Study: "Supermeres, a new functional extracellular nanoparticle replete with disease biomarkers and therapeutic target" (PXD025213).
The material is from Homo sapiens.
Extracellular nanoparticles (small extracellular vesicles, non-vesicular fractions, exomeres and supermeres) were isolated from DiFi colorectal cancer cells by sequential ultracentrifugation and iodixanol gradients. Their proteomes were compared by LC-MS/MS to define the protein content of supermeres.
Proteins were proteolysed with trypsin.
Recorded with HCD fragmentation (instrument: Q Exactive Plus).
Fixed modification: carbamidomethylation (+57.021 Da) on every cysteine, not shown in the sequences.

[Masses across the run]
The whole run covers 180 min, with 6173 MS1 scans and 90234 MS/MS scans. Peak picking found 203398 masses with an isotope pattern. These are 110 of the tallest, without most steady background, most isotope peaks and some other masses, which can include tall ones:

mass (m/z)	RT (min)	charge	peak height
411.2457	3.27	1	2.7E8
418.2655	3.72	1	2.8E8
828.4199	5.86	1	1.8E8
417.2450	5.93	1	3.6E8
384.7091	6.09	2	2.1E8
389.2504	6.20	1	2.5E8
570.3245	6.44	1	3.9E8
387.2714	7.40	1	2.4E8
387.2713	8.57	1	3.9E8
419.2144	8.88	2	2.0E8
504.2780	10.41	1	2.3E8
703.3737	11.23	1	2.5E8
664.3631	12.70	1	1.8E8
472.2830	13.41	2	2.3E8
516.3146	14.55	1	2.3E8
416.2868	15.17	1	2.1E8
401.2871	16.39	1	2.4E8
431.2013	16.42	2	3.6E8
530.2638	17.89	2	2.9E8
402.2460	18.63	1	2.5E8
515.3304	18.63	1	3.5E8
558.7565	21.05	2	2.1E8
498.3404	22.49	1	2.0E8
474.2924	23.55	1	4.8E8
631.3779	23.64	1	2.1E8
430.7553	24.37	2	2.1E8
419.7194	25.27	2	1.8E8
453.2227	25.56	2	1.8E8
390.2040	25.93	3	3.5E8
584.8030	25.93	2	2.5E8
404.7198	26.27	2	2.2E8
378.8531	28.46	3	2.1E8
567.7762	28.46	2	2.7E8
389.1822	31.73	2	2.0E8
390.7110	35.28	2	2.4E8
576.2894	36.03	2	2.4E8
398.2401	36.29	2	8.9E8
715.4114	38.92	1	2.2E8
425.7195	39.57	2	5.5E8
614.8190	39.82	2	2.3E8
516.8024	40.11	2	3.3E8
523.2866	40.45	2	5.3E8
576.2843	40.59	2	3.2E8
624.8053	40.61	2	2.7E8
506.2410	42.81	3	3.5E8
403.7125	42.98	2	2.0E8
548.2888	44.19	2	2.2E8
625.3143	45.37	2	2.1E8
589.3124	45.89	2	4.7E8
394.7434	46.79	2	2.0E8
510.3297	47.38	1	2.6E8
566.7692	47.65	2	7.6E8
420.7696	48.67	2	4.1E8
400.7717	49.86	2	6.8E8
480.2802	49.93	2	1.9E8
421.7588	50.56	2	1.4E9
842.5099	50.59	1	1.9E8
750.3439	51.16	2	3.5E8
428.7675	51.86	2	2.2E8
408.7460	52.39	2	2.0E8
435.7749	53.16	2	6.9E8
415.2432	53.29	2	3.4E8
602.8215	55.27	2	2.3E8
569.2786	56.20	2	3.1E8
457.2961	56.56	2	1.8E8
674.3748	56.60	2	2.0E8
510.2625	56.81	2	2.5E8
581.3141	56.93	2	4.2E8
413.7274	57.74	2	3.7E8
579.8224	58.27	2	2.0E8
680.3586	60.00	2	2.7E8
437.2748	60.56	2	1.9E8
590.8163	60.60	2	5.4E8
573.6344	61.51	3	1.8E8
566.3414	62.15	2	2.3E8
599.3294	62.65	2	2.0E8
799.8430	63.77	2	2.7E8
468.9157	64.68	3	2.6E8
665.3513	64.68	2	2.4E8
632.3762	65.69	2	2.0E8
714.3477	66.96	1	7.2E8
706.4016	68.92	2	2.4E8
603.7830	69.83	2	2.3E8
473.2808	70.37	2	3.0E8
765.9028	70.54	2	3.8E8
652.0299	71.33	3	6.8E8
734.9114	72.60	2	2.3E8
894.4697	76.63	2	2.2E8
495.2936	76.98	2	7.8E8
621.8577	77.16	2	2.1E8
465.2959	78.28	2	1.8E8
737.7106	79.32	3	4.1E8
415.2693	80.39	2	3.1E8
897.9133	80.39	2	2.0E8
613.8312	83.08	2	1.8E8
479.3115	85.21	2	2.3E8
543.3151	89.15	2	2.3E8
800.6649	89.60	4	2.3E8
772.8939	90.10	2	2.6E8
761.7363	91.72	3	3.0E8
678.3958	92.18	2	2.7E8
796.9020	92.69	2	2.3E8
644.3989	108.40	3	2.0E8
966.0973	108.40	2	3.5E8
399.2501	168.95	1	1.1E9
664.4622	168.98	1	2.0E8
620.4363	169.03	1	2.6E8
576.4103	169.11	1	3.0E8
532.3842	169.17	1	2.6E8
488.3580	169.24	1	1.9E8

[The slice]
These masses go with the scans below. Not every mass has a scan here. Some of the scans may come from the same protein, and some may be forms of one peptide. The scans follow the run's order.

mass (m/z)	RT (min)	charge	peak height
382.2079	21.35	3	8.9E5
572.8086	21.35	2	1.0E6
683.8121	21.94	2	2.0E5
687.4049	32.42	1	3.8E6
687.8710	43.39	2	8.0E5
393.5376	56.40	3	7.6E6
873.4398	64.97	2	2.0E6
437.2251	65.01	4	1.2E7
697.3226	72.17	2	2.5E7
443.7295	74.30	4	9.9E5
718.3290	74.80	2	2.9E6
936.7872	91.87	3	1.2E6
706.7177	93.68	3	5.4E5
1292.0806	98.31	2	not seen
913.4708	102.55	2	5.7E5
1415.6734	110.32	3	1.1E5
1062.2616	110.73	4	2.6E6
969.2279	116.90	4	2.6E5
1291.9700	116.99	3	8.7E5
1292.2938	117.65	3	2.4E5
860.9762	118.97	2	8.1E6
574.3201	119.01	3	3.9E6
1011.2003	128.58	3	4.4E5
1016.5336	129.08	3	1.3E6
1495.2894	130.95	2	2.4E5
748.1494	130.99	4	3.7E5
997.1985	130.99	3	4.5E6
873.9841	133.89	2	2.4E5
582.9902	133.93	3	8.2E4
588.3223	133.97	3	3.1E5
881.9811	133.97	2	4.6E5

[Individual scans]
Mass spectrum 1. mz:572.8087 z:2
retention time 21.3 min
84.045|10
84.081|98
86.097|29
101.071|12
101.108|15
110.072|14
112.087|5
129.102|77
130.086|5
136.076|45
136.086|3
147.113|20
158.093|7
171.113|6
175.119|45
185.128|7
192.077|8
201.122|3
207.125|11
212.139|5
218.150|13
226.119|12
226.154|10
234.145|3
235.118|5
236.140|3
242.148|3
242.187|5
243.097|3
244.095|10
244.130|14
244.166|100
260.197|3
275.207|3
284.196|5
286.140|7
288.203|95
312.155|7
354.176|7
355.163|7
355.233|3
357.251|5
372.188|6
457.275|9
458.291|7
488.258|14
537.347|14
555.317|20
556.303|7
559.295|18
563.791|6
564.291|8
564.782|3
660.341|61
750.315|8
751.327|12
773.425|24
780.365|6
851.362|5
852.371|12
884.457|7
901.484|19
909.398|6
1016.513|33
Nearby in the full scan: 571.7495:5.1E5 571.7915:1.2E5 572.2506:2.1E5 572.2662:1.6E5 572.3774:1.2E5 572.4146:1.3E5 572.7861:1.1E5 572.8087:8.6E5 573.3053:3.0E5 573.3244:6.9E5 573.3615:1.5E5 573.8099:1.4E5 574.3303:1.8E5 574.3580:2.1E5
Ions assigned:
- 175.119: y1
- 488.258: y5
- 559.295: y6
- 660.341: y7
- 773.425: y8
- 901.484: y9
- 1016.513: y10
- 244.130: b2
- 372.188: b3
- 158.093: y1-NH3
- 884.457: y9-NH3
- 226.119: b2-H2O
- 354.176: b3-H2O
- 355.163: b3-NH3
- 101.108: a1
- 564.291: prec-NH3 2+
- 84.045: imm Q-NH3
- 84.081: imm K-NH3
- 86.097: imm L/I
- 101.071: imm Q
- 112.087: imm R-NH3
Putative peptide: KDQITAGNAAR, 99%

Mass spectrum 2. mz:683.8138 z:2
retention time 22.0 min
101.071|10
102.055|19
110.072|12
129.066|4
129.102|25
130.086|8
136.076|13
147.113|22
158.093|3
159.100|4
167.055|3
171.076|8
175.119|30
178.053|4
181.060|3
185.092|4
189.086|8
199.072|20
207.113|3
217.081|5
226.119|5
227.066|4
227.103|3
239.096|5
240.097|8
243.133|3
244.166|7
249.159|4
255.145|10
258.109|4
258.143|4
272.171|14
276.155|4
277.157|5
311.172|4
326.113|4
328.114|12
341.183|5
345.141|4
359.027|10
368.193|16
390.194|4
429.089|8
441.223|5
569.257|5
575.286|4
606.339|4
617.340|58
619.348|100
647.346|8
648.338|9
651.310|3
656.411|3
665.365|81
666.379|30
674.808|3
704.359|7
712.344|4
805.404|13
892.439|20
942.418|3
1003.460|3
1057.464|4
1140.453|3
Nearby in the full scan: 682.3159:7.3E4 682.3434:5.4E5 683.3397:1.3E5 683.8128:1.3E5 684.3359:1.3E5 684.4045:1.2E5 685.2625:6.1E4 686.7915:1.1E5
Ions assigned: none made
Putative peptide: not identified

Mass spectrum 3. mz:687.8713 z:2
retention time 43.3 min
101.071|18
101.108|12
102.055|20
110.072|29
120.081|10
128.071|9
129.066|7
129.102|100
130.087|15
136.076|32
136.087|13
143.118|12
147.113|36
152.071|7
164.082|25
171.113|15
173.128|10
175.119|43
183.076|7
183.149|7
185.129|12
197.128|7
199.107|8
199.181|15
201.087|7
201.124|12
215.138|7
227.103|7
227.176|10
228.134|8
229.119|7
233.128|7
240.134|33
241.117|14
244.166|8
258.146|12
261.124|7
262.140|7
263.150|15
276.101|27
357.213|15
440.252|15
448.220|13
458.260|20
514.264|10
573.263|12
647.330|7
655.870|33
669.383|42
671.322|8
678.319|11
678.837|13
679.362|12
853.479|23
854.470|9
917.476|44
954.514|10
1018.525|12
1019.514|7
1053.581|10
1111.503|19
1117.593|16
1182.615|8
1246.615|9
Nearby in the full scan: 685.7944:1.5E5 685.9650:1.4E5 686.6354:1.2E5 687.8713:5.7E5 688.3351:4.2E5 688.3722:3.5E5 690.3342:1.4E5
Ions assigned:
- 147.113: y1
- 917.476: y8
- 1018.525: y9
- 1117.593: y10
- 258.146: b2
- 357.213: b3
- 458.260: b4
- 854.470: b8
- 129.102: y1-H2O
- 130.087: y1-NH3
- 853.479: y8-CH4SO
- 240.134: b2-H2O
- 241.117: b2-NH3
- 440.252: b4-H2O
- 101.108: a1
- 655.870: prec-CH4SO 2+
- 679.362: prec-NH3 2+
- 101.071: imm Q
- 102.055: imm E
Putative peptide: KEVTPEGLQM(ox)VK, 99%

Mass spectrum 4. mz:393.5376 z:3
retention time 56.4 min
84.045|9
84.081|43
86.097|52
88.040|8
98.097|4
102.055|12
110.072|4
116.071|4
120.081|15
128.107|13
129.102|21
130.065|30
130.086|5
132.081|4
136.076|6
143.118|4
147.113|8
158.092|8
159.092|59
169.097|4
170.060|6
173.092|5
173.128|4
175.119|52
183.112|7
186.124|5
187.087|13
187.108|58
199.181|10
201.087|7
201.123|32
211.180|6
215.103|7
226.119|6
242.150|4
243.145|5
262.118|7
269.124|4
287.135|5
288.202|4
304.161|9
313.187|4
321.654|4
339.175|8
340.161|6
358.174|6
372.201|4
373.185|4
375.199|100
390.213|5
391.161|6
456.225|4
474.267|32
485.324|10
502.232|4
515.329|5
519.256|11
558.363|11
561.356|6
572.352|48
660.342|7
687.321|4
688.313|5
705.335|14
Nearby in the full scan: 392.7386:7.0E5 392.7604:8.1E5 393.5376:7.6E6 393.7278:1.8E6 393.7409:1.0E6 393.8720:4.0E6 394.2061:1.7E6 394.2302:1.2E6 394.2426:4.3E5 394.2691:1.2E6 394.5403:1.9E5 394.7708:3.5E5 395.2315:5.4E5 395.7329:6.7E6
Ions assigned:
- 175.119: y1
- 304.161: y2
- 375.199: y3
- 474.267: y4
- 660.342: y5
- 243.145: b2
- 390.213: b3
- 519.256: b4
- 705.335: b5
- 158.092: y1-NH3
- 287.135: y2-NH3
- 358.174: y3-NH3
- 226.119: b2-NH3
- 372.201: b3-H2O
- 373.185: b3-NH3
- 502.232: b4-NH3
- 687.321: b5-H2O
- 688.313: b5-NH3
- 173.092: int(AE-CO)
- 201.087: int(AE)
- 262.118: int(NF)
- 391.161: int(NFE)
- 84.045: imm E-H2O
- 84.081: imm K-NH3
- 102.055: imm E
- 120.081: imm F
- 159.092: imm W
Putative peptide: KNFEWVAER, 99%

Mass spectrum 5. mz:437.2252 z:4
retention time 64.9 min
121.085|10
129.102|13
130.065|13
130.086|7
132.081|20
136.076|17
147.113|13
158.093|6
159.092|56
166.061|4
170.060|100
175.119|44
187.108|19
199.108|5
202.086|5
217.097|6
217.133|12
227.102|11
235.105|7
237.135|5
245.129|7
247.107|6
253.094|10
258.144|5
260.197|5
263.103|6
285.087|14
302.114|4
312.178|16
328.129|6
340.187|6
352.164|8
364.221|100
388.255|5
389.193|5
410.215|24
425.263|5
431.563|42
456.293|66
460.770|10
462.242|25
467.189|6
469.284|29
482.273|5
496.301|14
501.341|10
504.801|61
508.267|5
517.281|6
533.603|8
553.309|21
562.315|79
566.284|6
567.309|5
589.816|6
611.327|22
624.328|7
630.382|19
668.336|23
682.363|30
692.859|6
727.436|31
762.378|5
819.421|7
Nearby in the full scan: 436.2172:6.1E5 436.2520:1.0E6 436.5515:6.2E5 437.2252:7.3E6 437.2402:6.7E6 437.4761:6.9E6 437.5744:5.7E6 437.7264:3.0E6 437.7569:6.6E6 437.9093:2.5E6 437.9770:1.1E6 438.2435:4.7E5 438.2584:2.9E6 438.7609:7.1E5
Ions assigned:
- 175.119: y1
- 312.178: y2
- 425.263: y3
- 496.301: y4
- 611.327: y5
- 682.363: y6
- 819.421: y7
- 410.215: y7 2+
- 517.281: y9 2+
- 624.328: y11 2+
- 692.859: y12 2+
- 462.242: y12 3+
- 533.603: y14 3+
- 263.103: b2
- 158.093: y1-NH3
- 235.105: a2
- 352.164: int(DVH)
- 467.189: int(DVHD)
Putative peptide: FDVHDVTLHADAIHR, 99%
Probable second peptide in the scan: FPEILQK, charge 2, m/z 437.76; its peaks: y1 147.113, b2 245.129, y3 388.255, y4 501.341, y5 630.382, y6 727.436

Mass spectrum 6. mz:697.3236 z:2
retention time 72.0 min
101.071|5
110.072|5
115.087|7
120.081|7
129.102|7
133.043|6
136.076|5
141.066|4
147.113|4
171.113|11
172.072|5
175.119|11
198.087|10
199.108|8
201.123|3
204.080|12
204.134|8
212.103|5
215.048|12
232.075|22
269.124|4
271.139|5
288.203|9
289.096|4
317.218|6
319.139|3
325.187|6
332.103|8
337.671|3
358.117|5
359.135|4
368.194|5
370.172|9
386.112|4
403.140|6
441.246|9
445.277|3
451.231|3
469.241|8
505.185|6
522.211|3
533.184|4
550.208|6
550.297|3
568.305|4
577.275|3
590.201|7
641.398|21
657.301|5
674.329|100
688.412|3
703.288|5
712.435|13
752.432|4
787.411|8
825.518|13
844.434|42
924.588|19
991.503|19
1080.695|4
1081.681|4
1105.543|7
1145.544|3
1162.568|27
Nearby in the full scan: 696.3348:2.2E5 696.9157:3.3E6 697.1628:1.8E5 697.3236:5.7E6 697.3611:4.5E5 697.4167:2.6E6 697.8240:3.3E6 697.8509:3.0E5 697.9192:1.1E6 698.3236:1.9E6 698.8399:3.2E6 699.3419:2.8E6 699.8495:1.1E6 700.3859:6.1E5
Ions assigned:
- 175.119: y1
- 288.203: y2
- 577.275: y4
- 674.329: y5
- 787.411: y6
- 844.434: y7
- 991.503: y8
- 1105.543: y9
- 1162.568: y10
- 232.075: b2
- 289.096: b3
- 403.140: b4
- 550.208: b5
- 657.301: y5-NH3
- 1145.544: y10-NH3
- 386.112: b4-NH3
- 533.184: b5-NH3
- 590.201: b6-NH3
- 703.288: b7-NH3
- 204.080: a2
- 522.211: a5
- 171.113: int(GI)
- 172.072: int(GN)
- 319.139: int(GNF)
- 332.103: int(CGN)
- 120.081: imm F
- 133.043: imm C(cam)
Putative peptide: ACGNFGIPCELR, 99%
Probable second peptide in the scan: TPNGVVLAPVQLGK, charge 2, m/z 696.91; its peaks: y1 147.113, b2 199.108, y2 204.134, y3 317.218, b4 370.172, y4 445.277, b5 469.241, b6 568.305, y6 641.398, y7 712.435, b8 752.432, y8 825.518, y9 924.588

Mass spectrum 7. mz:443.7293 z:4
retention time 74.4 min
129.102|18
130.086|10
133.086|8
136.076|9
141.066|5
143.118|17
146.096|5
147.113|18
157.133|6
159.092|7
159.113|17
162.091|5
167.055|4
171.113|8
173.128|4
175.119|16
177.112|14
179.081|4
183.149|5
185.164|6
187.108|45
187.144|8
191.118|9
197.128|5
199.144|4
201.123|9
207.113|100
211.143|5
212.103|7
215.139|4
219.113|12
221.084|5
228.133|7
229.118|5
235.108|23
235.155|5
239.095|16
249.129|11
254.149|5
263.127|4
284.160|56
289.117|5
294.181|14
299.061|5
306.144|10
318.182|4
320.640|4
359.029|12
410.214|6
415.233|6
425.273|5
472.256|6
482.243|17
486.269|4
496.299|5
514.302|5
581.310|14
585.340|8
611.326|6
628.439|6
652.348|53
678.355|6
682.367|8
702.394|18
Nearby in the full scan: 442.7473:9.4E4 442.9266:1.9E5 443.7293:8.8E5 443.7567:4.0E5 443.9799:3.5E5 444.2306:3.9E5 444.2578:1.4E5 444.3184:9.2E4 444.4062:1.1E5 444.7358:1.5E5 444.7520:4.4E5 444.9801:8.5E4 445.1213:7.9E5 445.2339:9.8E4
Ions assigned:
- 175.119: y1
- 496.299: y4
- 611.326: y5
- 682.367: y6
- 410.214: y7 2+
- 289.117: b2
- 263.127: b4 2+
- 320.640: b5 2+
- 146.096: a1
Putative peptide: (+26)-FDVHDVTLHADAIHR, 35%

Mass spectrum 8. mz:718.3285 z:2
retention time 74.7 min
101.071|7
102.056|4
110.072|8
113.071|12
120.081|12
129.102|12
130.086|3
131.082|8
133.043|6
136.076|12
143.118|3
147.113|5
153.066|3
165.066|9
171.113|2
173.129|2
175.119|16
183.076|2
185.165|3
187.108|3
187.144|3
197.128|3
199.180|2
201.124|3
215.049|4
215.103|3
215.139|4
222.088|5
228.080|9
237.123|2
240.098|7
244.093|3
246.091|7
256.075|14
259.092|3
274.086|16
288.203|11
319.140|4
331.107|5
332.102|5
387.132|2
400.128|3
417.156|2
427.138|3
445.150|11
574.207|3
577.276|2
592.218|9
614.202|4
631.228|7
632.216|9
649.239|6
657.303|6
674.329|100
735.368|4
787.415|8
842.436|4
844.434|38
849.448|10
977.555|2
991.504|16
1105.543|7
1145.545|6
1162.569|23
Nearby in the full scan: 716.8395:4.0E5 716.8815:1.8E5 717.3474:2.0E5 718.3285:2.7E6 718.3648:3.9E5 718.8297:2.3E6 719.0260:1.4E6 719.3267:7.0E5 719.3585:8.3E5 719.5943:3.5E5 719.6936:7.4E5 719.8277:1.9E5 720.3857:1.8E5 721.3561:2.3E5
Relative to scan 6, the neutral mass is about 42.01 Da heavier. Recurring here: that scan's y2, y4, y5, y6, y7, y8, y9 and y10. Moved by the same mass: scan 6's b2 to 274.086, b3 to 331.107, b4 to 445.150, b5 to 592.218.
Ions assigned:
- 175.119: y1
- 288.203: y2
- 577.276: y4
- 674.329: y5
- 787.415: y6
- 844.434: y7
- 991.504: y8
- 1105.543: y9
- 1162.569: y10
- 274.086: b2
- 331.107: b3
- 445.150: b4
- 592.218: b5
- 649.239: b6
- 657.303: y5-NH3
- 1145.545: y10-NH3
- 256.075: b2-H2O
- 427.138: b4-H2O
- 574.207: b5-H2O
- 631.228: b6-H2O
- 632.216: b6-NH3
- 246.091: a2
- 417.156: a4
- 143.118: int(GI-CO)
- 171.113: int(GI)
- 319.140: int(GNF)
- 332.102: int(CGN)
- 387.132: int(PCE)
- 102.056: imm E
- 120.081: imm F
- 133.043: imm C(cam)
Putative peptide: (ac)-ACGNFGIPCELR, 80%

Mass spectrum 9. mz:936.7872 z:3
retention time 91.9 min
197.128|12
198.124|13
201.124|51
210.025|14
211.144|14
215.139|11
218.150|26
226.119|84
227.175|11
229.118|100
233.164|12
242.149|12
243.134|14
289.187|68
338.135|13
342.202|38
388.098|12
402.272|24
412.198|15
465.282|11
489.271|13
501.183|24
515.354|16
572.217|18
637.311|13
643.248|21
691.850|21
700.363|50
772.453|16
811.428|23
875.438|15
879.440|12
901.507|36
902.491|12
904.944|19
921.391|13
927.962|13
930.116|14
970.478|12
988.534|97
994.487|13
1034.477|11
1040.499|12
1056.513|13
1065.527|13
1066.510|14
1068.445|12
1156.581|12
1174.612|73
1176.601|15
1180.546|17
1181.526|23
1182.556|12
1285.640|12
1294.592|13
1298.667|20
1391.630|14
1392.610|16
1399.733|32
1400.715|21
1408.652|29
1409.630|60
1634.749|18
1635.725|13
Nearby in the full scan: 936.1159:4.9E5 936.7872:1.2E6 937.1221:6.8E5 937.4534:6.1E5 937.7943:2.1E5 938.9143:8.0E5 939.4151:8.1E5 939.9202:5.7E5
Ions assigned:
- 218.150: y2
- 289.187: y3
- 402.272: y4
- 515.354: y5
- 772.453: y7
- 901.507: y8
- 988.534: y9
- 1174.612: y10
- 1399.733: y12
- 700.363: y12 2+
- 229.118: b2
- 342.202: b3
- 489.271: b4
- 994.487: b8
- 1065.527: b9
- 1180.546: b10
- 1294.592: b11
- 1409.630: b12
- 1634.749: b14
- 1285.640: y11-NH3
- 691.850: y12-NH3 2+
- 1392.610: b12-NH3
- 201.124: a2
- 198.124: int(PQ-CO)
- 215.139: int(EL-CO)
- 226.119: int(PQ)
- 227.175: int(LI)
- 242.149: int(QL)
- 243.134: int(EL)
- 412.198: int(PQW)
Putative peptide: VELFFKDDAN(deam)NDPQWSEEQLIAAK, 80%; else VELFFKDDANN(deam)DPQWSEEQLIAAK, 15%
Same sequence; the site is what is uncertain.

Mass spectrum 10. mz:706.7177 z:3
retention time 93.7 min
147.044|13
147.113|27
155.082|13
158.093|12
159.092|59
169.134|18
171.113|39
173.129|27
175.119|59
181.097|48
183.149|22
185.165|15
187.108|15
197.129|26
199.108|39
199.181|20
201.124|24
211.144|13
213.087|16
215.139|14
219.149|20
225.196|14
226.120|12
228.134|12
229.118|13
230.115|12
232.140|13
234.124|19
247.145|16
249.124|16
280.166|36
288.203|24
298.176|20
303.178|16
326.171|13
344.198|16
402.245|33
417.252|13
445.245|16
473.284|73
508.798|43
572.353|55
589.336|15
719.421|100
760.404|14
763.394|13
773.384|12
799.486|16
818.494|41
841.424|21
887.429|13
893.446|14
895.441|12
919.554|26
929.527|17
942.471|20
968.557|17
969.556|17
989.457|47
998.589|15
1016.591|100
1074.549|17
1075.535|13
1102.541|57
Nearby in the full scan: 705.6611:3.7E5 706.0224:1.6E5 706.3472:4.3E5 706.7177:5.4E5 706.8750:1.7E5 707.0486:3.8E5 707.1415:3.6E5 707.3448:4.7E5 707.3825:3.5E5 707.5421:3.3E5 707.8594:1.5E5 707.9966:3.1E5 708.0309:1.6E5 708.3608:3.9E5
Ions assigned:
- 175.119: y1
- 232.140: y2
- 303.178: y3
- 402.245: y4
- 473.284: y5
- 572.353: y6
- 719.421: y7
- 818.494: y8
- 1016.591: y10
- 508.798: y10 2+
- 989.457: b9
- 1102.541: b10
- 158.093: y1-NH3
- 998.589: y10-H2O
- 1074.549: a10
- 171.113: int(GI)
- 173.129: int(TV-CO)
- 181.097: int(PT-H2O)
- 183.149: int(IP-CO)
- 199.108: int(PT)
- 201.124: int(TV)
- 211.144: int(IP)
- 219.149: int(VF-CO)
- 228.134: int(VAG)
- 247.145: int(VF)
- 280.166: int(PTV-H2O)
- 298.176: int(PTV)
- 417.252: int(VFVA)
- 445.245: int(PTVF)
Putative peptide: (+26)-IKAEYEGDGIPTVFVAVAGR, 65%

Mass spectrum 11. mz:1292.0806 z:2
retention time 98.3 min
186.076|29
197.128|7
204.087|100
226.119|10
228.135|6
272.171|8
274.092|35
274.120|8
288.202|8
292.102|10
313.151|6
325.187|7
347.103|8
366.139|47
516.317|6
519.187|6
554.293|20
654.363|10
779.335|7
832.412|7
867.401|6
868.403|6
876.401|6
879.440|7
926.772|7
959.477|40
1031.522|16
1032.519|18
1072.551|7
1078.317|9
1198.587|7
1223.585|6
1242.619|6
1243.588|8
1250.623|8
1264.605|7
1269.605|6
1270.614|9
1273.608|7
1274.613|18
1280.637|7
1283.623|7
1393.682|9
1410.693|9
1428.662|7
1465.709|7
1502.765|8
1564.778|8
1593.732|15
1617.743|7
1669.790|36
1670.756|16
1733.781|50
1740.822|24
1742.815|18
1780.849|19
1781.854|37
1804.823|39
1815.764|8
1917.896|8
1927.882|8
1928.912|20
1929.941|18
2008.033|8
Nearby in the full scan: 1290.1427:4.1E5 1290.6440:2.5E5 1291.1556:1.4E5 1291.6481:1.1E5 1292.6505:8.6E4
Ions assigned:
- 959.477: y7
- 1072.551: y8
- 1733.781: y13
- 867.401: y13 2+
- 1804.823: y14
- 1917.896: y15
- 347.103: b3
- 519.187: b5
- 779.335: b7
- 1669.790: y13-CH4SO
- 1740.822: y14-CH4SO
Putative peptide: CGETAFIAPQCEM(ox)IPIEWVCR, 90%

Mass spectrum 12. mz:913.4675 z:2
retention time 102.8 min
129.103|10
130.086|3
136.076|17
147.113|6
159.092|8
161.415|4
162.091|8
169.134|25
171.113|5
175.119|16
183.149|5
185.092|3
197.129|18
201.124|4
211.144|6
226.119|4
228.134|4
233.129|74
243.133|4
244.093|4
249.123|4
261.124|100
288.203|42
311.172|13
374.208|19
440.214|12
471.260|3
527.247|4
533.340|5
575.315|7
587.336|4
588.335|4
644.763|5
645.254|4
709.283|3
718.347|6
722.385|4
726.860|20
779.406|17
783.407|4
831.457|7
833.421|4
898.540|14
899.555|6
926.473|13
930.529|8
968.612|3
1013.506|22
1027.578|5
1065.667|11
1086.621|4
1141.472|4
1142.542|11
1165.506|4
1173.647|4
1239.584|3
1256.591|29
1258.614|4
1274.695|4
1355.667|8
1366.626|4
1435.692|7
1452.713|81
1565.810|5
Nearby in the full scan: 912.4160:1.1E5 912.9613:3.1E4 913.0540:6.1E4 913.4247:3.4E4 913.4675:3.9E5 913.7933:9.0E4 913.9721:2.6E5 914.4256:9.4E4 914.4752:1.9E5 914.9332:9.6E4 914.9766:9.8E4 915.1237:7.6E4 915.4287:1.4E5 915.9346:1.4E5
Ions assigned:
- 175.119: y1
- 288.203: y2
- 575.315: y5
- 722.385: y6
- 779.406: y7
- 926.473: y8
- 1013.506: y9
- 1142.542: y10
- 1256.591: y11
- 1355.667: y12
- 1452.713: y13
- 726.860: y13 2+
- 1565.810: y14
- 783.407: y14 2+
- 261.124: b2
- 374.208: b3
- 471.260: b4
- 1435.692: y13-NH3
- 718.347: y13-NH3 2+
- 233.129: a2
- 169.134: int(PV-CO)
- 183.149: int(LP-CO)
- 197.129: int(PV)
- 211.144: int(LP)
- 244.093: int(NE)
- 249.123: int(FT)
- 311.172: int(PVN)
- 440.214: int(PVNE)
- 527.247: int(PVNES)
- 136.076: imm Y
Putative peptide: (+26)-AYLPVNESFGFTADLR, 85%

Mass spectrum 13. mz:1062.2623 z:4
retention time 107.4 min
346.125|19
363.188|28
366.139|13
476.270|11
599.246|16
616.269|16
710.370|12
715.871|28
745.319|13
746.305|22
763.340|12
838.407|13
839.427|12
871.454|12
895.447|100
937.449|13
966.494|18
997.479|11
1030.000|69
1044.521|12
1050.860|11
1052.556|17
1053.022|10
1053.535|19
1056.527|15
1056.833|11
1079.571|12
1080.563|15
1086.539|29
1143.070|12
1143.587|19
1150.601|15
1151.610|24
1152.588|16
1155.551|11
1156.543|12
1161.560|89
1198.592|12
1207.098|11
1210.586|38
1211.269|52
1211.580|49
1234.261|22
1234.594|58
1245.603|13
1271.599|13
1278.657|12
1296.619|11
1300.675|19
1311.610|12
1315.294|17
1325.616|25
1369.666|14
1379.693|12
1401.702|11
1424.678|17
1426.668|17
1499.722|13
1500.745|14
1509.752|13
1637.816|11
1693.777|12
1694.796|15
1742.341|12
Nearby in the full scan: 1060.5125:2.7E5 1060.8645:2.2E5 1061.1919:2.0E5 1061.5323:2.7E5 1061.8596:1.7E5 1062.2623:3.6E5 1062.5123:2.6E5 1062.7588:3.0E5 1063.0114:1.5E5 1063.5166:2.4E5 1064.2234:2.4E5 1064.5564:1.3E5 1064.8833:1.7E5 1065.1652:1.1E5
Ions assigned:
- 715.871: y13 2+
- 895.447: y16 2+
- 1030.000: y19 2+
- 1086.539: y20 2+
- 1143.070: y21 2+
- 1207.098: y22 2+
- 1499.722: y26 2+
- 1161.560: y30 3+
- 1210.586: y31 3+
- 1234.261: y32 3+
- 616.269: b7
- 763.340: b8
- 871.454: y8-H2O
- 838.407: y15-NH3 2+
- 1198.592: y22-NH3 2+
- 599.246: b7-NH3
- 745.319: b8-H2O
- 746.305: b8-NH3
- 1234.594: y32 3+ isotope
Putative peptide: SNTGGQAFPQCVFDHWQILPGDPFDNSSRPSQVVAETR via the M+1 peak, 80%; else SNTGGQAFPQ(deam)CVFDHWQILPGDPFDNSSRPSQVVAETR, 10%
The 1 Da shift has two readings: isotope or deamidation.

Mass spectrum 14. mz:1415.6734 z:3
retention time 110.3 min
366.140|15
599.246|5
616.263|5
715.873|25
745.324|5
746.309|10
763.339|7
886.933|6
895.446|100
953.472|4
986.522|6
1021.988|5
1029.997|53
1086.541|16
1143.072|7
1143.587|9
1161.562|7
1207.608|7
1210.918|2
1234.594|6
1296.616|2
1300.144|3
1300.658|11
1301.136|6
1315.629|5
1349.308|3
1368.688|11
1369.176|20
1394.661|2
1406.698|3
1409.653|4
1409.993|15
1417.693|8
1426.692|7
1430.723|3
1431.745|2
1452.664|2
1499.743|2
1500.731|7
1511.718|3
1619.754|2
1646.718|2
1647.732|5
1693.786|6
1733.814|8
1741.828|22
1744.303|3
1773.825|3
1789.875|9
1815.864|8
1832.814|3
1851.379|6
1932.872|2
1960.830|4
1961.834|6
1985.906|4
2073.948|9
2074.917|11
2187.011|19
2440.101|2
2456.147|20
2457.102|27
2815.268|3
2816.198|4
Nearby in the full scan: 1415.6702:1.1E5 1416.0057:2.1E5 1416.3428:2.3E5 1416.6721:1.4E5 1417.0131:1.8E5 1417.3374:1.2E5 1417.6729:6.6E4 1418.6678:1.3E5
Ions assigned:
- 986.522: y9
- 1430.723: y13
- 715.873: y13 2+
- 1789.875: y16
- 895.446: y16 2+
- 1029.997: y19 2+
- 1086.541: y20 2+
- 1143.072: y21 2+
- 1300.144: y23 2+
- 1368.688: y24 2+
- 1499.743: y26 2+
- 1741.828: y30 2+
- 616.263: b7
- 763.339: b8
- 1646.718: b15
- 1832.814: b16
- 1960.830: b17
- 2073.948: b18
- 2187.011: b19
- 2456.147: b22
- 2815.268: b25
- 886.933: y16-NH3 2+
- 1417.693: y25-NH3 2+
- 599.246: b7-NH3
- 745.324: b8-H2O
- 746.309: b8-NH3
- 1409.653: prec-H2O 3+
- 1409.993: prec-NH3 3+
- 1961.834: b17 isotope
Putative peptide: SNTGGQAFPQCVFDHWQILPGDPFDNSSRPSQVVAETR, 90%

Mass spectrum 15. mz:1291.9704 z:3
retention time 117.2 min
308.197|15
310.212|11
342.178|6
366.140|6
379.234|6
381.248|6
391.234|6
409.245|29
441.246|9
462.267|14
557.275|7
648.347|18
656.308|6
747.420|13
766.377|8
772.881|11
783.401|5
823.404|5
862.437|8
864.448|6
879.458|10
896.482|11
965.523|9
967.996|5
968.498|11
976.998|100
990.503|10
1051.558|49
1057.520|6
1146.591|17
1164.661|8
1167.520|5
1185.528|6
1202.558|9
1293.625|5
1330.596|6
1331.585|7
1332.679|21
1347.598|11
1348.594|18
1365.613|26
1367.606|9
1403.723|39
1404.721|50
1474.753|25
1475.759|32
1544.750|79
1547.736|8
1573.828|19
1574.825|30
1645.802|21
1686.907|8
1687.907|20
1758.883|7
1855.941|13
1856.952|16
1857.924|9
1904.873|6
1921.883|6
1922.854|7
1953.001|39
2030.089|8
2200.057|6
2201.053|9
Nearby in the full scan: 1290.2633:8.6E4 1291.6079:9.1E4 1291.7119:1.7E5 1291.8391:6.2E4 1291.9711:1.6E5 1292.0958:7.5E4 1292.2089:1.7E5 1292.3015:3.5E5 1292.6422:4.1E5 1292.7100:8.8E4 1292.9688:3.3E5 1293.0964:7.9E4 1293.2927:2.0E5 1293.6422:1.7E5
Ions assigned:
- 462.267: y4
- 648.347: y5
- 747.420: y6
- 862.437: y7
- 990.503: y8
- 1146.591: y10
- 1332.679: y11
- 1544.750: y13
- 772.881: y13 2+
- 1645.802: y14
- 823.404: y14 2+
- 1758.883: y15
- 1855.941: y16
- 1953.001: y17
- 976.998: y17 2+
- 2200.057: y19
- 1202.558: b13
- 1365.613: b14
- 1921.883: b19
- 967.996: y17-H2O 2+
- 1185.528: b13-NH3
- 1347.598: b14-H2O
- 1348.594: b14-NH3
- 1904.873: b19-NH3
- 308.197: int(PPL)
- 310.212: int(PVI)
- 409.245: int(PPLT)
- 557.275: int(PVISC)
- 968.498: y17-H2O 2+ isotope
- 1856.952: y16 isotope
- 2201.053: y19 isotope
Putative peptide: SNGLGPVM(ox)SGNTAYPVISCPPLTPDWGVQDVWSSLR, 90%
Probable second peptide in the scan: INNVIDNLIVAPGTFEVQIEEVR, charge 2, m/z 1291.71; its peaks: b3 342.178, b4 441.246, b7 783.401, b8 896.482, y12 1403.723, y13 1474.753, y14 1573.828, y15 1686.907

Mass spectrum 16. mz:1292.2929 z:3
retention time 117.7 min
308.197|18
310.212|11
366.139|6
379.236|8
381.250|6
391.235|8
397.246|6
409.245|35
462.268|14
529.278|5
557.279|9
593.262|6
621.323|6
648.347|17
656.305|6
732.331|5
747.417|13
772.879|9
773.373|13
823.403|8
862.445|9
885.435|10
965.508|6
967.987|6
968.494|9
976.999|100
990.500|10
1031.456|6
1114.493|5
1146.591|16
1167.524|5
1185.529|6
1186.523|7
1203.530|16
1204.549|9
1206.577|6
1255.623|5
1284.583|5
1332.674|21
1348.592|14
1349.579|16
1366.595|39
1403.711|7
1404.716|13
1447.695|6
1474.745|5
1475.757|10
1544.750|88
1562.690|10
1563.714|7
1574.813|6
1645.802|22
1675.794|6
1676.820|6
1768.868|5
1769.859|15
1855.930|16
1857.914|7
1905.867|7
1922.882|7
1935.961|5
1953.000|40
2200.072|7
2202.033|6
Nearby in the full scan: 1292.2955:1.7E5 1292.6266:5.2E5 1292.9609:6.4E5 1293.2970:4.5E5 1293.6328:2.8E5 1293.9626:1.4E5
Relative to scan 15, the neutral mass is about 0.97 Da heavier. Shared peaks include that scan's y13, y13 2+, y14, y14 2+, y16, y17, y17 2+ and y19. Moved by the same mass: that scan's b13 to 1203.530, b14 to 1366.595, b19 to 1922.882.
Ions assigned:
- 462.268: y4
- 648.347: y5
- 747.417: y6
- 862.445: y7
- 990.500: y8
- 1146.591: y10
- 1332.674: y11
- 1447.695: y12
- 1544.750: y13
- 772.879: y13 2+
- 1645.802: y14
- 823.403: y14 2+
- 1855.930: y16
- 1953.000: y17
- 976.999: y17 2+
- 2200.072: y19
- 1031.456: b11
- 1203.530: b13
- 1366.595: b14
- 1675.794: b17
- 1922.882: b19
- 1935.961: y17-NH3
- 967.987: y17-H2O 2+
- 968.494: y17-NH3 2+
- 1114.493: b12-H2O
- 1185.529: b13-H2O
- 1348.592: b14-H2O
- 1349.579: b14-NH3
- 308.197: int(PPL)
- 310.212: int(PVI)
- 397.246: int(PVIS)
- 409.245: int(PPLT)
- 557.279: int(PVISC)
- 621.323: int(PPLTPD)
- 1186.523: b13-H2O isotope
Putative peptide: SN(deam)GLGPVM(ox)SGNTAYPVISCPPLTPDWGVQDVWSSLR, 70%; else SNGLGPVM(ox)SGN(deam)TAYPVISCPPLTPDWGVQDVWSSLR, 10%
Same sequence; the site is what is uncertain.

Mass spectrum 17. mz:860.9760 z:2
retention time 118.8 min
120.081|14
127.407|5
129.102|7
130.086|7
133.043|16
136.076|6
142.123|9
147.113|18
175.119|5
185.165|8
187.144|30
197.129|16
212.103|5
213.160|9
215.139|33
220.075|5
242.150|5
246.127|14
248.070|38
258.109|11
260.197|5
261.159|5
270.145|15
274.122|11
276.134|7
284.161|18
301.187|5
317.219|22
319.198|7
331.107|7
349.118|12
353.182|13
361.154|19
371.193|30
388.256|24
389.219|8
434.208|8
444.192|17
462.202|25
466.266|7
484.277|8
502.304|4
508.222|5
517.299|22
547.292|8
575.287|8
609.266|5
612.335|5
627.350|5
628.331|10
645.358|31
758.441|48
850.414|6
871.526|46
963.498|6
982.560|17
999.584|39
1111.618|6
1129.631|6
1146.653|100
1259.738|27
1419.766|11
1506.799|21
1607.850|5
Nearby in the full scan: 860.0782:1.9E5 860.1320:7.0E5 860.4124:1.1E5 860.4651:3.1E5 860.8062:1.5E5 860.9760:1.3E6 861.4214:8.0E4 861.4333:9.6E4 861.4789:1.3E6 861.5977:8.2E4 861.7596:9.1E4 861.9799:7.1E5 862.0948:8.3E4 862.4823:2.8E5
Ions assigned:
- 147.113: y1
- 260.197: y2
- 317.219: y3
- 388.256: y4
- 517.299: y5
- 645.358: y6
- 758.441: y7
- 871.526: y8
- 999.584: y9
- 1146.653: y10
- 1259.738: y11
- 1419.766: y12
- 1506.799: y13
- 1607.850: y14
- 215.139: b2
- 462.202: b4
- 575.287: b5
- 850.414: b7
- 963.498: b8
- 129.102: y1-H2O
- 130.086: y1-NH3
- 627.350: y6-H2O
- 628.331: y6-NH3
- 982.560: y9-NH3
- 1129.631: y10-NH3
- 197.129: b2-H2O
- 284.161: b3-H2O
- 444.192: b4-H2O
- 187.144: a2
- 434.208: a4
- 547.292: a5
- 220.075: int(SC-CO)
- 242.150: int(QL)
- 246.127: int(CI-CO)
- 248.070: int(SC)
- 258.109: int(QE)
- 261.159: int(IF)
- 274.122: int(CI)
- 276.134: int(FQ)
- 331.107: int(TSC-H2O)
- 349.118: int(TSC)
- 353.182: int(LQE-H2O)
- 361.154: int(SCI)
- 371.193: int(LQE)
- 389.219: int(IFQ)
- 484.277: int(LLQE)
- 502.304: int(IFQL)
- 508.222: int(SCIF)
- 120.081: imm F
- 133.043: imm C(cam)
Putative peptide: ITSCIFQLLQEAGIK, 99%

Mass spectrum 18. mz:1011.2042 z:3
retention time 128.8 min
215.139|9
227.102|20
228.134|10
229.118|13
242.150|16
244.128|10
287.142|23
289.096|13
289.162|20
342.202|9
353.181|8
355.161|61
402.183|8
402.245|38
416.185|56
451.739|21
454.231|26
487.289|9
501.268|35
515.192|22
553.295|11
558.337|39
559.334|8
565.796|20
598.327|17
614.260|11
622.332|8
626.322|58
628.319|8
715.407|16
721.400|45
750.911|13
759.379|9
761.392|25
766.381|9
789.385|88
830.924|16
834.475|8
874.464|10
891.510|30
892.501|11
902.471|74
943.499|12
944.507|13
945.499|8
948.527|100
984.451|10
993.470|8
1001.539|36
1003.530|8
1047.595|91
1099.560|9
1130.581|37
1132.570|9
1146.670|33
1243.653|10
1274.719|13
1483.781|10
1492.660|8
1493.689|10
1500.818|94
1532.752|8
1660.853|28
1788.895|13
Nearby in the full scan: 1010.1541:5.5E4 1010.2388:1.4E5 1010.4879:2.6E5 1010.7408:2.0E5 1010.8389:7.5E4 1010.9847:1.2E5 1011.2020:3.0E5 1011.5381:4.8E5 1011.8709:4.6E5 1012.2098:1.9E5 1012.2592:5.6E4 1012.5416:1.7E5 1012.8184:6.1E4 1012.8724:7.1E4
Ions assigned:
- 289.162: y2
- 402.245: y3
- 558.337: y5
- 721.400: y6
- 891.510: y8
- 948.527: y9
- 1047.595: y10
- 1146.670: y11
- 1274.719: y12
- 1500.818: y14
- 750.911: y14 2+
- 1660.853: y15
- 830.924: y15 2+
- 1788.895: y16
- 287.142: b2
- 416.185: b3
- 626.322: b5
- 789.385: b6
- 902.471: b7
- 1001.539: b8
- 1130.581: b9
- 1243.653: b10
- 1483.781: y14-NH3
- 598.327: a5
- 761.392: a6
- 227.102: int(EP)
- 228.134: int(QV)
- 229.118: int(VE)
- 242.150: int(IQ)
- 289.096: int(QC)
- 342.202: int(LVE)
- 355.161: int(PEQ)
- 402.183: int(IQC)
- 454.231: int(PEQV)
- 487.289: int(PIYL)
- 515.192: int(QCPE)
- 553.295: int(PEQVV)
- 715.407: int(PIYLVE)
Putative peptide: (+26)-LM(ox)EPIYLVEIQCPEQVVGGIYGVLNR, 85%

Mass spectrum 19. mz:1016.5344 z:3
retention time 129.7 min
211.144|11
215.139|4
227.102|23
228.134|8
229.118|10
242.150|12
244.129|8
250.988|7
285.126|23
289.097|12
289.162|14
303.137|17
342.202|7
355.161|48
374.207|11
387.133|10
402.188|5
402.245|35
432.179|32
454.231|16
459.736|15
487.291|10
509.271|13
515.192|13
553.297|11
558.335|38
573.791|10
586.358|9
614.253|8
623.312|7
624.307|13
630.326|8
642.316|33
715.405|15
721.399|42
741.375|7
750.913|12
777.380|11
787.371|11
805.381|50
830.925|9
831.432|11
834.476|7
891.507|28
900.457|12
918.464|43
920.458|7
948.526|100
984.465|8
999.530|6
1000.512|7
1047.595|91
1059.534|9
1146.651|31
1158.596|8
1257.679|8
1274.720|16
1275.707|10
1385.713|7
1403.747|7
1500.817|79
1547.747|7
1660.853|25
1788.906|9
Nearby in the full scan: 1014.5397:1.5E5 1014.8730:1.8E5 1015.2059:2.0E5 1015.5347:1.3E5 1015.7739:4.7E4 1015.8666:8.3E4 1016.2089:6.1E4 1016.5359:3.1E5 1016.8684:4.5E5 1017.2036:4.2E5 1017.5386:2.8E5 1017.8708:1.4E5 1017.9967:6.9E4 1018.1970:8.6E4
Compared with scan 18, the neutral mass is about 15.99 Da heavier. The peaks in common include that scan's y9, y10, y12, y14, y14 2+, y15, y15 2+ and y16. Shifted by that mass: scan 18's b2 to 303.137, b3 to 432.179, b5 to 642.316, b6 to 805.381, b7 to 918.464.
Ions assigned:
- 289.162: y2
- 402.245: y3
- 558.335: y5
- 721.399: y6
- 834.476: y7
- 891.507: y8
- 948.526: y9
- 1047.595: y10
- 1274.720: y12
- 1500.817: y14
- 750.913: y14 2+
- 1660.853: y15
- 830.925: y15 2+
- 1788.906: y16
- 303.137: b2
- 432.179: b3
- 642.316: b5
- 805.381: b6
- 918.464: b7
- 1547.747: b12
- 285.126: b2-H2O
- 624.307: b5-H2O
- 787.371: b6-H2O
- 900.457: b7-H2O
- 999.530: b8-H2O
- 777.380: a6
- 211.144: int(PI)
- 227.102: int(EP)
- 228.134: int(QV)
- 229.118: int(VE)
- 242.150: int(IQ)
- 289.097: int(QC)
- 342.202: int(LVE)
- 355.161: int(PEQ)
- 374.207: int(PIY)
- 387.133: int(CPE)
- 454.231: int(PEQV)
- 487.291: int(PIYL)
- 515.192: int(QCPE)
- 553.297: int(PEQVV)
- 586.358: int(PIYLV)
- 715.405: int(PIYLVE)
- 831.432: y15 2+ isotope
Putative peptide: (ac)-LM(ox)EPIYLVEIQCPEQVVGGIYGVLNR, 75%

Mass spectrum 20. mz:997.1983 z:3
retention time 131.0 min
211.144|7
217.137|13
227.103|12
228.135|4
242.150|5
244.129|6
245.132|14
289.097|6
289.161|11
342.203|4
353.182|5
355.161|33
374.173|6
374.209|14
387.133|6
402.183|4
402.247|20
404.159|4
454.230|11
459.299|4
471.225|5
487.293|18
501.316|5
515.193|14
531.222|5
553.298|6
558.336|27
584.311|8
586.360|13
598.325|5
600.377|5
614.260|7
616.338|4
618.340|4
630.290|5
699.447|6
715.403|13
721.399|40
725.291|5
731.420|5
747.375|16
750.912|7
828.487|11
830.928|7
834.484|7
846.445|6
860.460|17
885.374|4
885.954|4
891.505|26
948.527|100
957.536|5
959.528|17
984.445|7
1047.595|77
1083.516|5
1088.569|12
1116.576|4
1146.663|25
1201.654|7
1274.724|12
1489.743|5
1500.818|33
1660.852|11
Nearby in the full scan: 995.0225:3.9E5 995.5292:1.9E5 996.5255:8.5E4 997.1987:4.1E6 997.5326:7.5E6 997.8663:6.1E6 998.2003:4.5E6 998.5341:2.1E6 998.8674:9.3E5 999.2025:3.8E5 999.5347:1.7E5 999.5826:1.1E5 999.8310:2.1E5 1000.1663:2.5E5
Relative to scan 18, the neutral mass is about 42.02 Da lighter. Shared peaks include that scan's y9, y10, y11, y12, y14, y14 2+, y15 and y15 2+. Shifted by that mass: that scan's b2 to 245.132, b3 to 374.173, b5 to 584.311, b6 to 747.375, b7 to 860.460.
Ions assigned:
- 289.161: y2
- 402.247: y3
- 501.316: y4
- 558.336: y5
- 721.399: y6
- 834.484: y7
- 891.505: y8
- 948.527: y9
- 1047.595: y10
- 1146.663: y11
- 1274.724: y12
- 1500.818: y14
- 750.912: y14 2+
- 1660.852: y15
- 830.928: y15 2+
- 245.132: b2
- 374.173: b3
- 471.225: b4
- 584.311: b5
- 747.375: b6
- 860.460: b7
- 959.528: b8
- 1088.569: b9
- 1201.654: b10
- 1489.743: b12
- 885.954: y16-H2O 2+
- 217.137: a2
- 211.144: int(PI)
- 227.103: int(EP)
- 228.135: int(QV)
- 242.150: int(IQ)
- 289.097: int(QC)
- 342.203: int(LVE)
- 355.161: int(PEQ)
- 374.209: int(PIY)
- 387.133: int(CPE)
- 402.183: int(IQC)
- 454.230: int(PEQV)
- 487.293: int(PIYL)
- 515.193: int(QCPE)
- 531.222: int(EIQC)
- 553.298: int(PEQVV)
- 586.360: int(PIYLV)
- 715.403: int(PIYLVE)
Putative peptide: LMEPIYLVEIQCPEQVVGGIYGVLNR, 99%

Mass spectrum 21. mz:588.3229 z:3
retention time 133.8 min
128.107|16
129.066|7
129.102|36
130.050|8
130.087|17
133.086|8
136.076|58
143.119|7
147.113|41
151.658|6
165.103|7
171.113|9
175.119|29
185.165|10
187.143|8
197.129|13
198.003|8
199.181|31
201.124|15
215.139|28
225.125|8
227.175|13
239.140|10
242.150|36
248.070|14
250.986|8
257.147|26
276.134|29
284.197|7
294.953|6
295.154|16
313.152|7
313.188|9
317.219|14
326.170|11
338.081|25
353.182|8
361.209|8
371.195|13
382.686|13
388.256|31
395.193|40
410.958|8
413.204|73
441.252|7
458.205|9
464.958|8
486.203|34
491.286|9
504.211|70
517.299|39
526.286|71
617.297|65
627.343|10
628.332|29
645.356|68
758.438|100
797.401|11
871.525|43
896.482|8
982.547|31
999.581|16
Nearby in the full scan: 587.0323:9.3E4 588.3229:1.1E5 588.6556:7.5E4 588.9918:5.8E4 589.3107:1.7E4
Against scan 17, the neutral mass is about 42.01 Da heavier. The peaks in common include that scan's y1, y3, y4, y5, y6, y7, y8 and y9. Moved by the same mass: that scan's b2 to 257.147, b4 to 504.211, b5 to 617.297.
Ions assigned:
- 147.113: y1
- 317.219: y3
- 388.256: y4
- 517.299: y5
- 645.356: y6
- 758.438: y7
- 871.525: y8
- 999.581: y9
- 257.147: b2
- 504.211: b4
- 617.297: b5
- 129.102: y1-H2O
- 130.087: y1-NH3
- 627.343: y6-H2O
- 628.332: y6-NH3
- 491.286: y9-H2O 2+
- 239.140: b2-H2O
- 326.170: b3-H2O
- 486.203: b4-H2O
- 128.107: a1
- 129.066: int(AG)
- 143.119: int(GI-CO)
- 171.113: int(GI)
- 199.181: int(LL-CO)
- 227.175: int(LL)
- 242.150: int(QL)
- 248.070: int(SC)
- 276.134: int(FQ)
- 353.182: int(LQE-H2O)
- 371.195: int(LQE)
Putative peptide: (ac)-ITSCIFQLLQEAGIK, 85%

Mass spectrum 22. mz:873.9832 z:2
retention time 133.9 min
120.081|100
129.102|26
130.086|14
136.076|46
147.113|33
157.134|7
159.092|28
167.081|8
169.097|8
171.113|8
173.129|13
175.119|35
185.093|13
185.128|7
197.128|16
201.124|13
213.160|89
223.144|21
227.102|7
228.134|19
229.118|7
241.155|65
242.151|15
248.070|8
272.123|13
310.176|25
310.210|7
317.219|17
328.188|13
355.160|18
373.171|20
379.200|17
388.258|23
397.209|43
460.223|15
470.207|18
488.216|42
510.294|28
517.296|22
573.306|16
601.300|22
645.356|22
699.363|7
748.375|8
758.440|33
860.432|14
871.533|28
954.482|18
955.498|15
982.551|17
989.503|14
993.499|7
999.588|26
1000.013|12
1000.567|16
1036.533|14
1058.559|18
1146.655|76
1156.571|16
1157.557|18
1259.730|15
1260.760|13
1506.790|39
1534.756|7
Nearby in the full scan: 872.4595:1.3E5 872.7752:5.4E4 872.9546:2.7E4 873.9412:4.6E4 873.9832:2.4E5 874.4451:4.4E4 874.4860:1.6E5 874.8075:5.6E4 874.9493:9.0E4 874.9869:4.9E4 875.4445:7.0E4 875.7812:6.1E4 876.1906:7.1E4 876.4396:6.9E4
Compared with scan 17, this peptide measures about 26.01 Da heavier. Shared peaks include that scan's y5, y6, y7, y8, y9, y10, y11 and y13. Moved by the same mass: that scan's b2 to 241.155, b4 to 488.216, b5 to 601.300, b8 to 989.503.
Ions assigned:
- 147.113: y1
- 317.219: y3
- 388.258: y4
- 517.296: y5
- 645.356: y6
- 758.440: y7
- 871.533: y8
- 999.588: y9
- 1146.655: y10
- 1259.730: y11
- 1506.790: y13
- 241.155: b2
- 328.188: b3
- 488.216: b4
- 601.300: b5
- 748.375: b6
- 989.503: b8
- 129.102: y1-H2O
- 130.086: y1-NH3
- 982.551: y9-NH3
- 223.144: b2-H2O
- 310.176: b3-H2O
- 470.207: b4-H2O
- 213.160: a2
- 460.223: a4
- 573.306: a5
- 171.113: int(GI)
- 242.151: int(QL)
- 248.070: int(SC)
- 120.081: imm F
Putative peptide: (+26)-ITSCIFQLLQEAGIK, 90%

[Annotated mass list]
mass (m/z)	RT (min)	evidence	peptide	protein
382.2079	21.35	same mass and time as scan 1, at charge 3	KDQITAGNAAR	PAICS
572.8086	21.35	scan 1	KDQITAGNAAR	PAICS
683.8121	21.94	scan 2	not assigned	-
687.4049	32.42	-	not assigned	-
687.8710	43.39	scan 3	KEVTPEGLQM(ox)VK	PAICS
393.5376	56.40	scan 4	KNFEWVAER	PAICS
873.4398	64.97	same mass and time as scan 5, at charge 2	FDVHDVTLHADAIHR	EEF2
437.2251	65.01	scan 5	FDVHDVTLHADAIHR	EEF2
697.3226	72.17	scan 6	ACGNFGIPCELR	PAICS
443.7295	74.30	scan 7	(+26)-FDVHDVTLHADAIHR (only a guess)	EEF2, if the peptide is right
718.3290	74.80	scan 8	(ac)-ACGNFGIPCELR (uncertain)	PAICS, if the peptide is right
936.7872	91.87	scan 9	VELFFKDDAN(deam)NDPQWSEEQLIAAK (site uncertain)	PAICS
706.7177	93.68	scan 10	(+26)-IKAEYEGDGIPTVFVAVAGR (uncertain)	PAICS, if the peptide is right
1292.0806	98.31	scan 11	CGETAFIAPQCEM(ox)IPIEWVCR	PAICS
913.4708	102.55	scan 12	(+26)-AYLPVNESFGFTADLR	EEF2
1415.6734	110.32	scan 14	SNTGGQAFPQCVFDHWQILPGDPFDNSSRPSQVVAETR	EEF2
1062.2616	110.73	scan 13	SNTGGQAFPQCVFDHWQILPGDPFDNSSRPSQVVAETR via the M+1 peak (uncertain)	EEF2
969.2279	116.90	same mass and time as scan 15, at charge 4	SNGLGPVM(ox)SGNTAYPVISCPPLTPDWGVQDVWSSLR	PAICS
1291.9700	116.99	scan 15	SNGLGPVM(ox)SGNTAYPVISCPPLTPDWGVQDVWSSLR	PAICS
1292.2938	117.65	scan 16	SN(deam)GLGPVM(ox)SGNTAYPVISCPPLTPDWGVQDVWSSLR (uncertain)	PAICS, if the peptide is right
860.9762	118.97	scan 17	ITSCIFQLLQEAGIK	PAICS
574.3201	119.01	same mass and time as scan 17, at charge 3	ITSCIFQLLQEAGIK	PAICS
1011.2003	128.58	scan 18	(+26)-LM(ox)EPIYLVEIQCPEQVVGGIYGVLNR	EEF2
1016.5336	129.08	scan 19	(ac)-LM(ox)EPIYLVEIQCPEQVVGGIYGVLNR (uncertain)	EEF2, if the peptide is right
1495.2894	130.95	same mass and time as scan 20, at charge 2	LMEPIYLVEIQCPEQVVGGIYGVLNR	EEF2
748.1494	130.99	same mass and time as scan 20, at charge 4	LMEPIYLVEIQCPEQVVGGIYGVLNR	EEF2
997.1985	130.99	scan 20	LMEPIYLVEIQCPEQVVGGIYGVLNR	EEF2
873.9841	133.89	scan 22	(+26)-ITSCIFQLLQEAGIK	PAICS
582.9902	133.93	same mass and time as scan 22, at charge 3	(+26)-ITSCIFQLLQEAGIK	PAICS
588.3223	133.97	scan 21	(ac)-ITSCIFQLLQEAGIK	PAICS
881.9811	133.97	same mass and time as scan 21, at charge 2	(ac)-ITSCIFQLLQEAGIK	PAICS

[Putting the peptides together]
- Scans 1, 3, 4, 6, 9, 11, 15, 17, 21 and 22: 8 peptides of Bifunctional phosphoribosylaminoimidazole carboxylase/phosphoribosylaminoimidazole succinocarboxamide synthetase (PAICS, P22234). These scans cover residues 36-46, 60-74, 81-101, 126-149, 235-255, 287-298 and 332-367 of its 425 residues. Scans 8, 10 and 16 may belong here too.
- Scans 5, 12, 13, 14, 18 and 20: 4 peptides of Elongation factor 2 (EEF2, P13639). These scans cover residues 702-716, 740-765 and 786-839 of its 858 residues. Scans 7 and 19 may belong here too.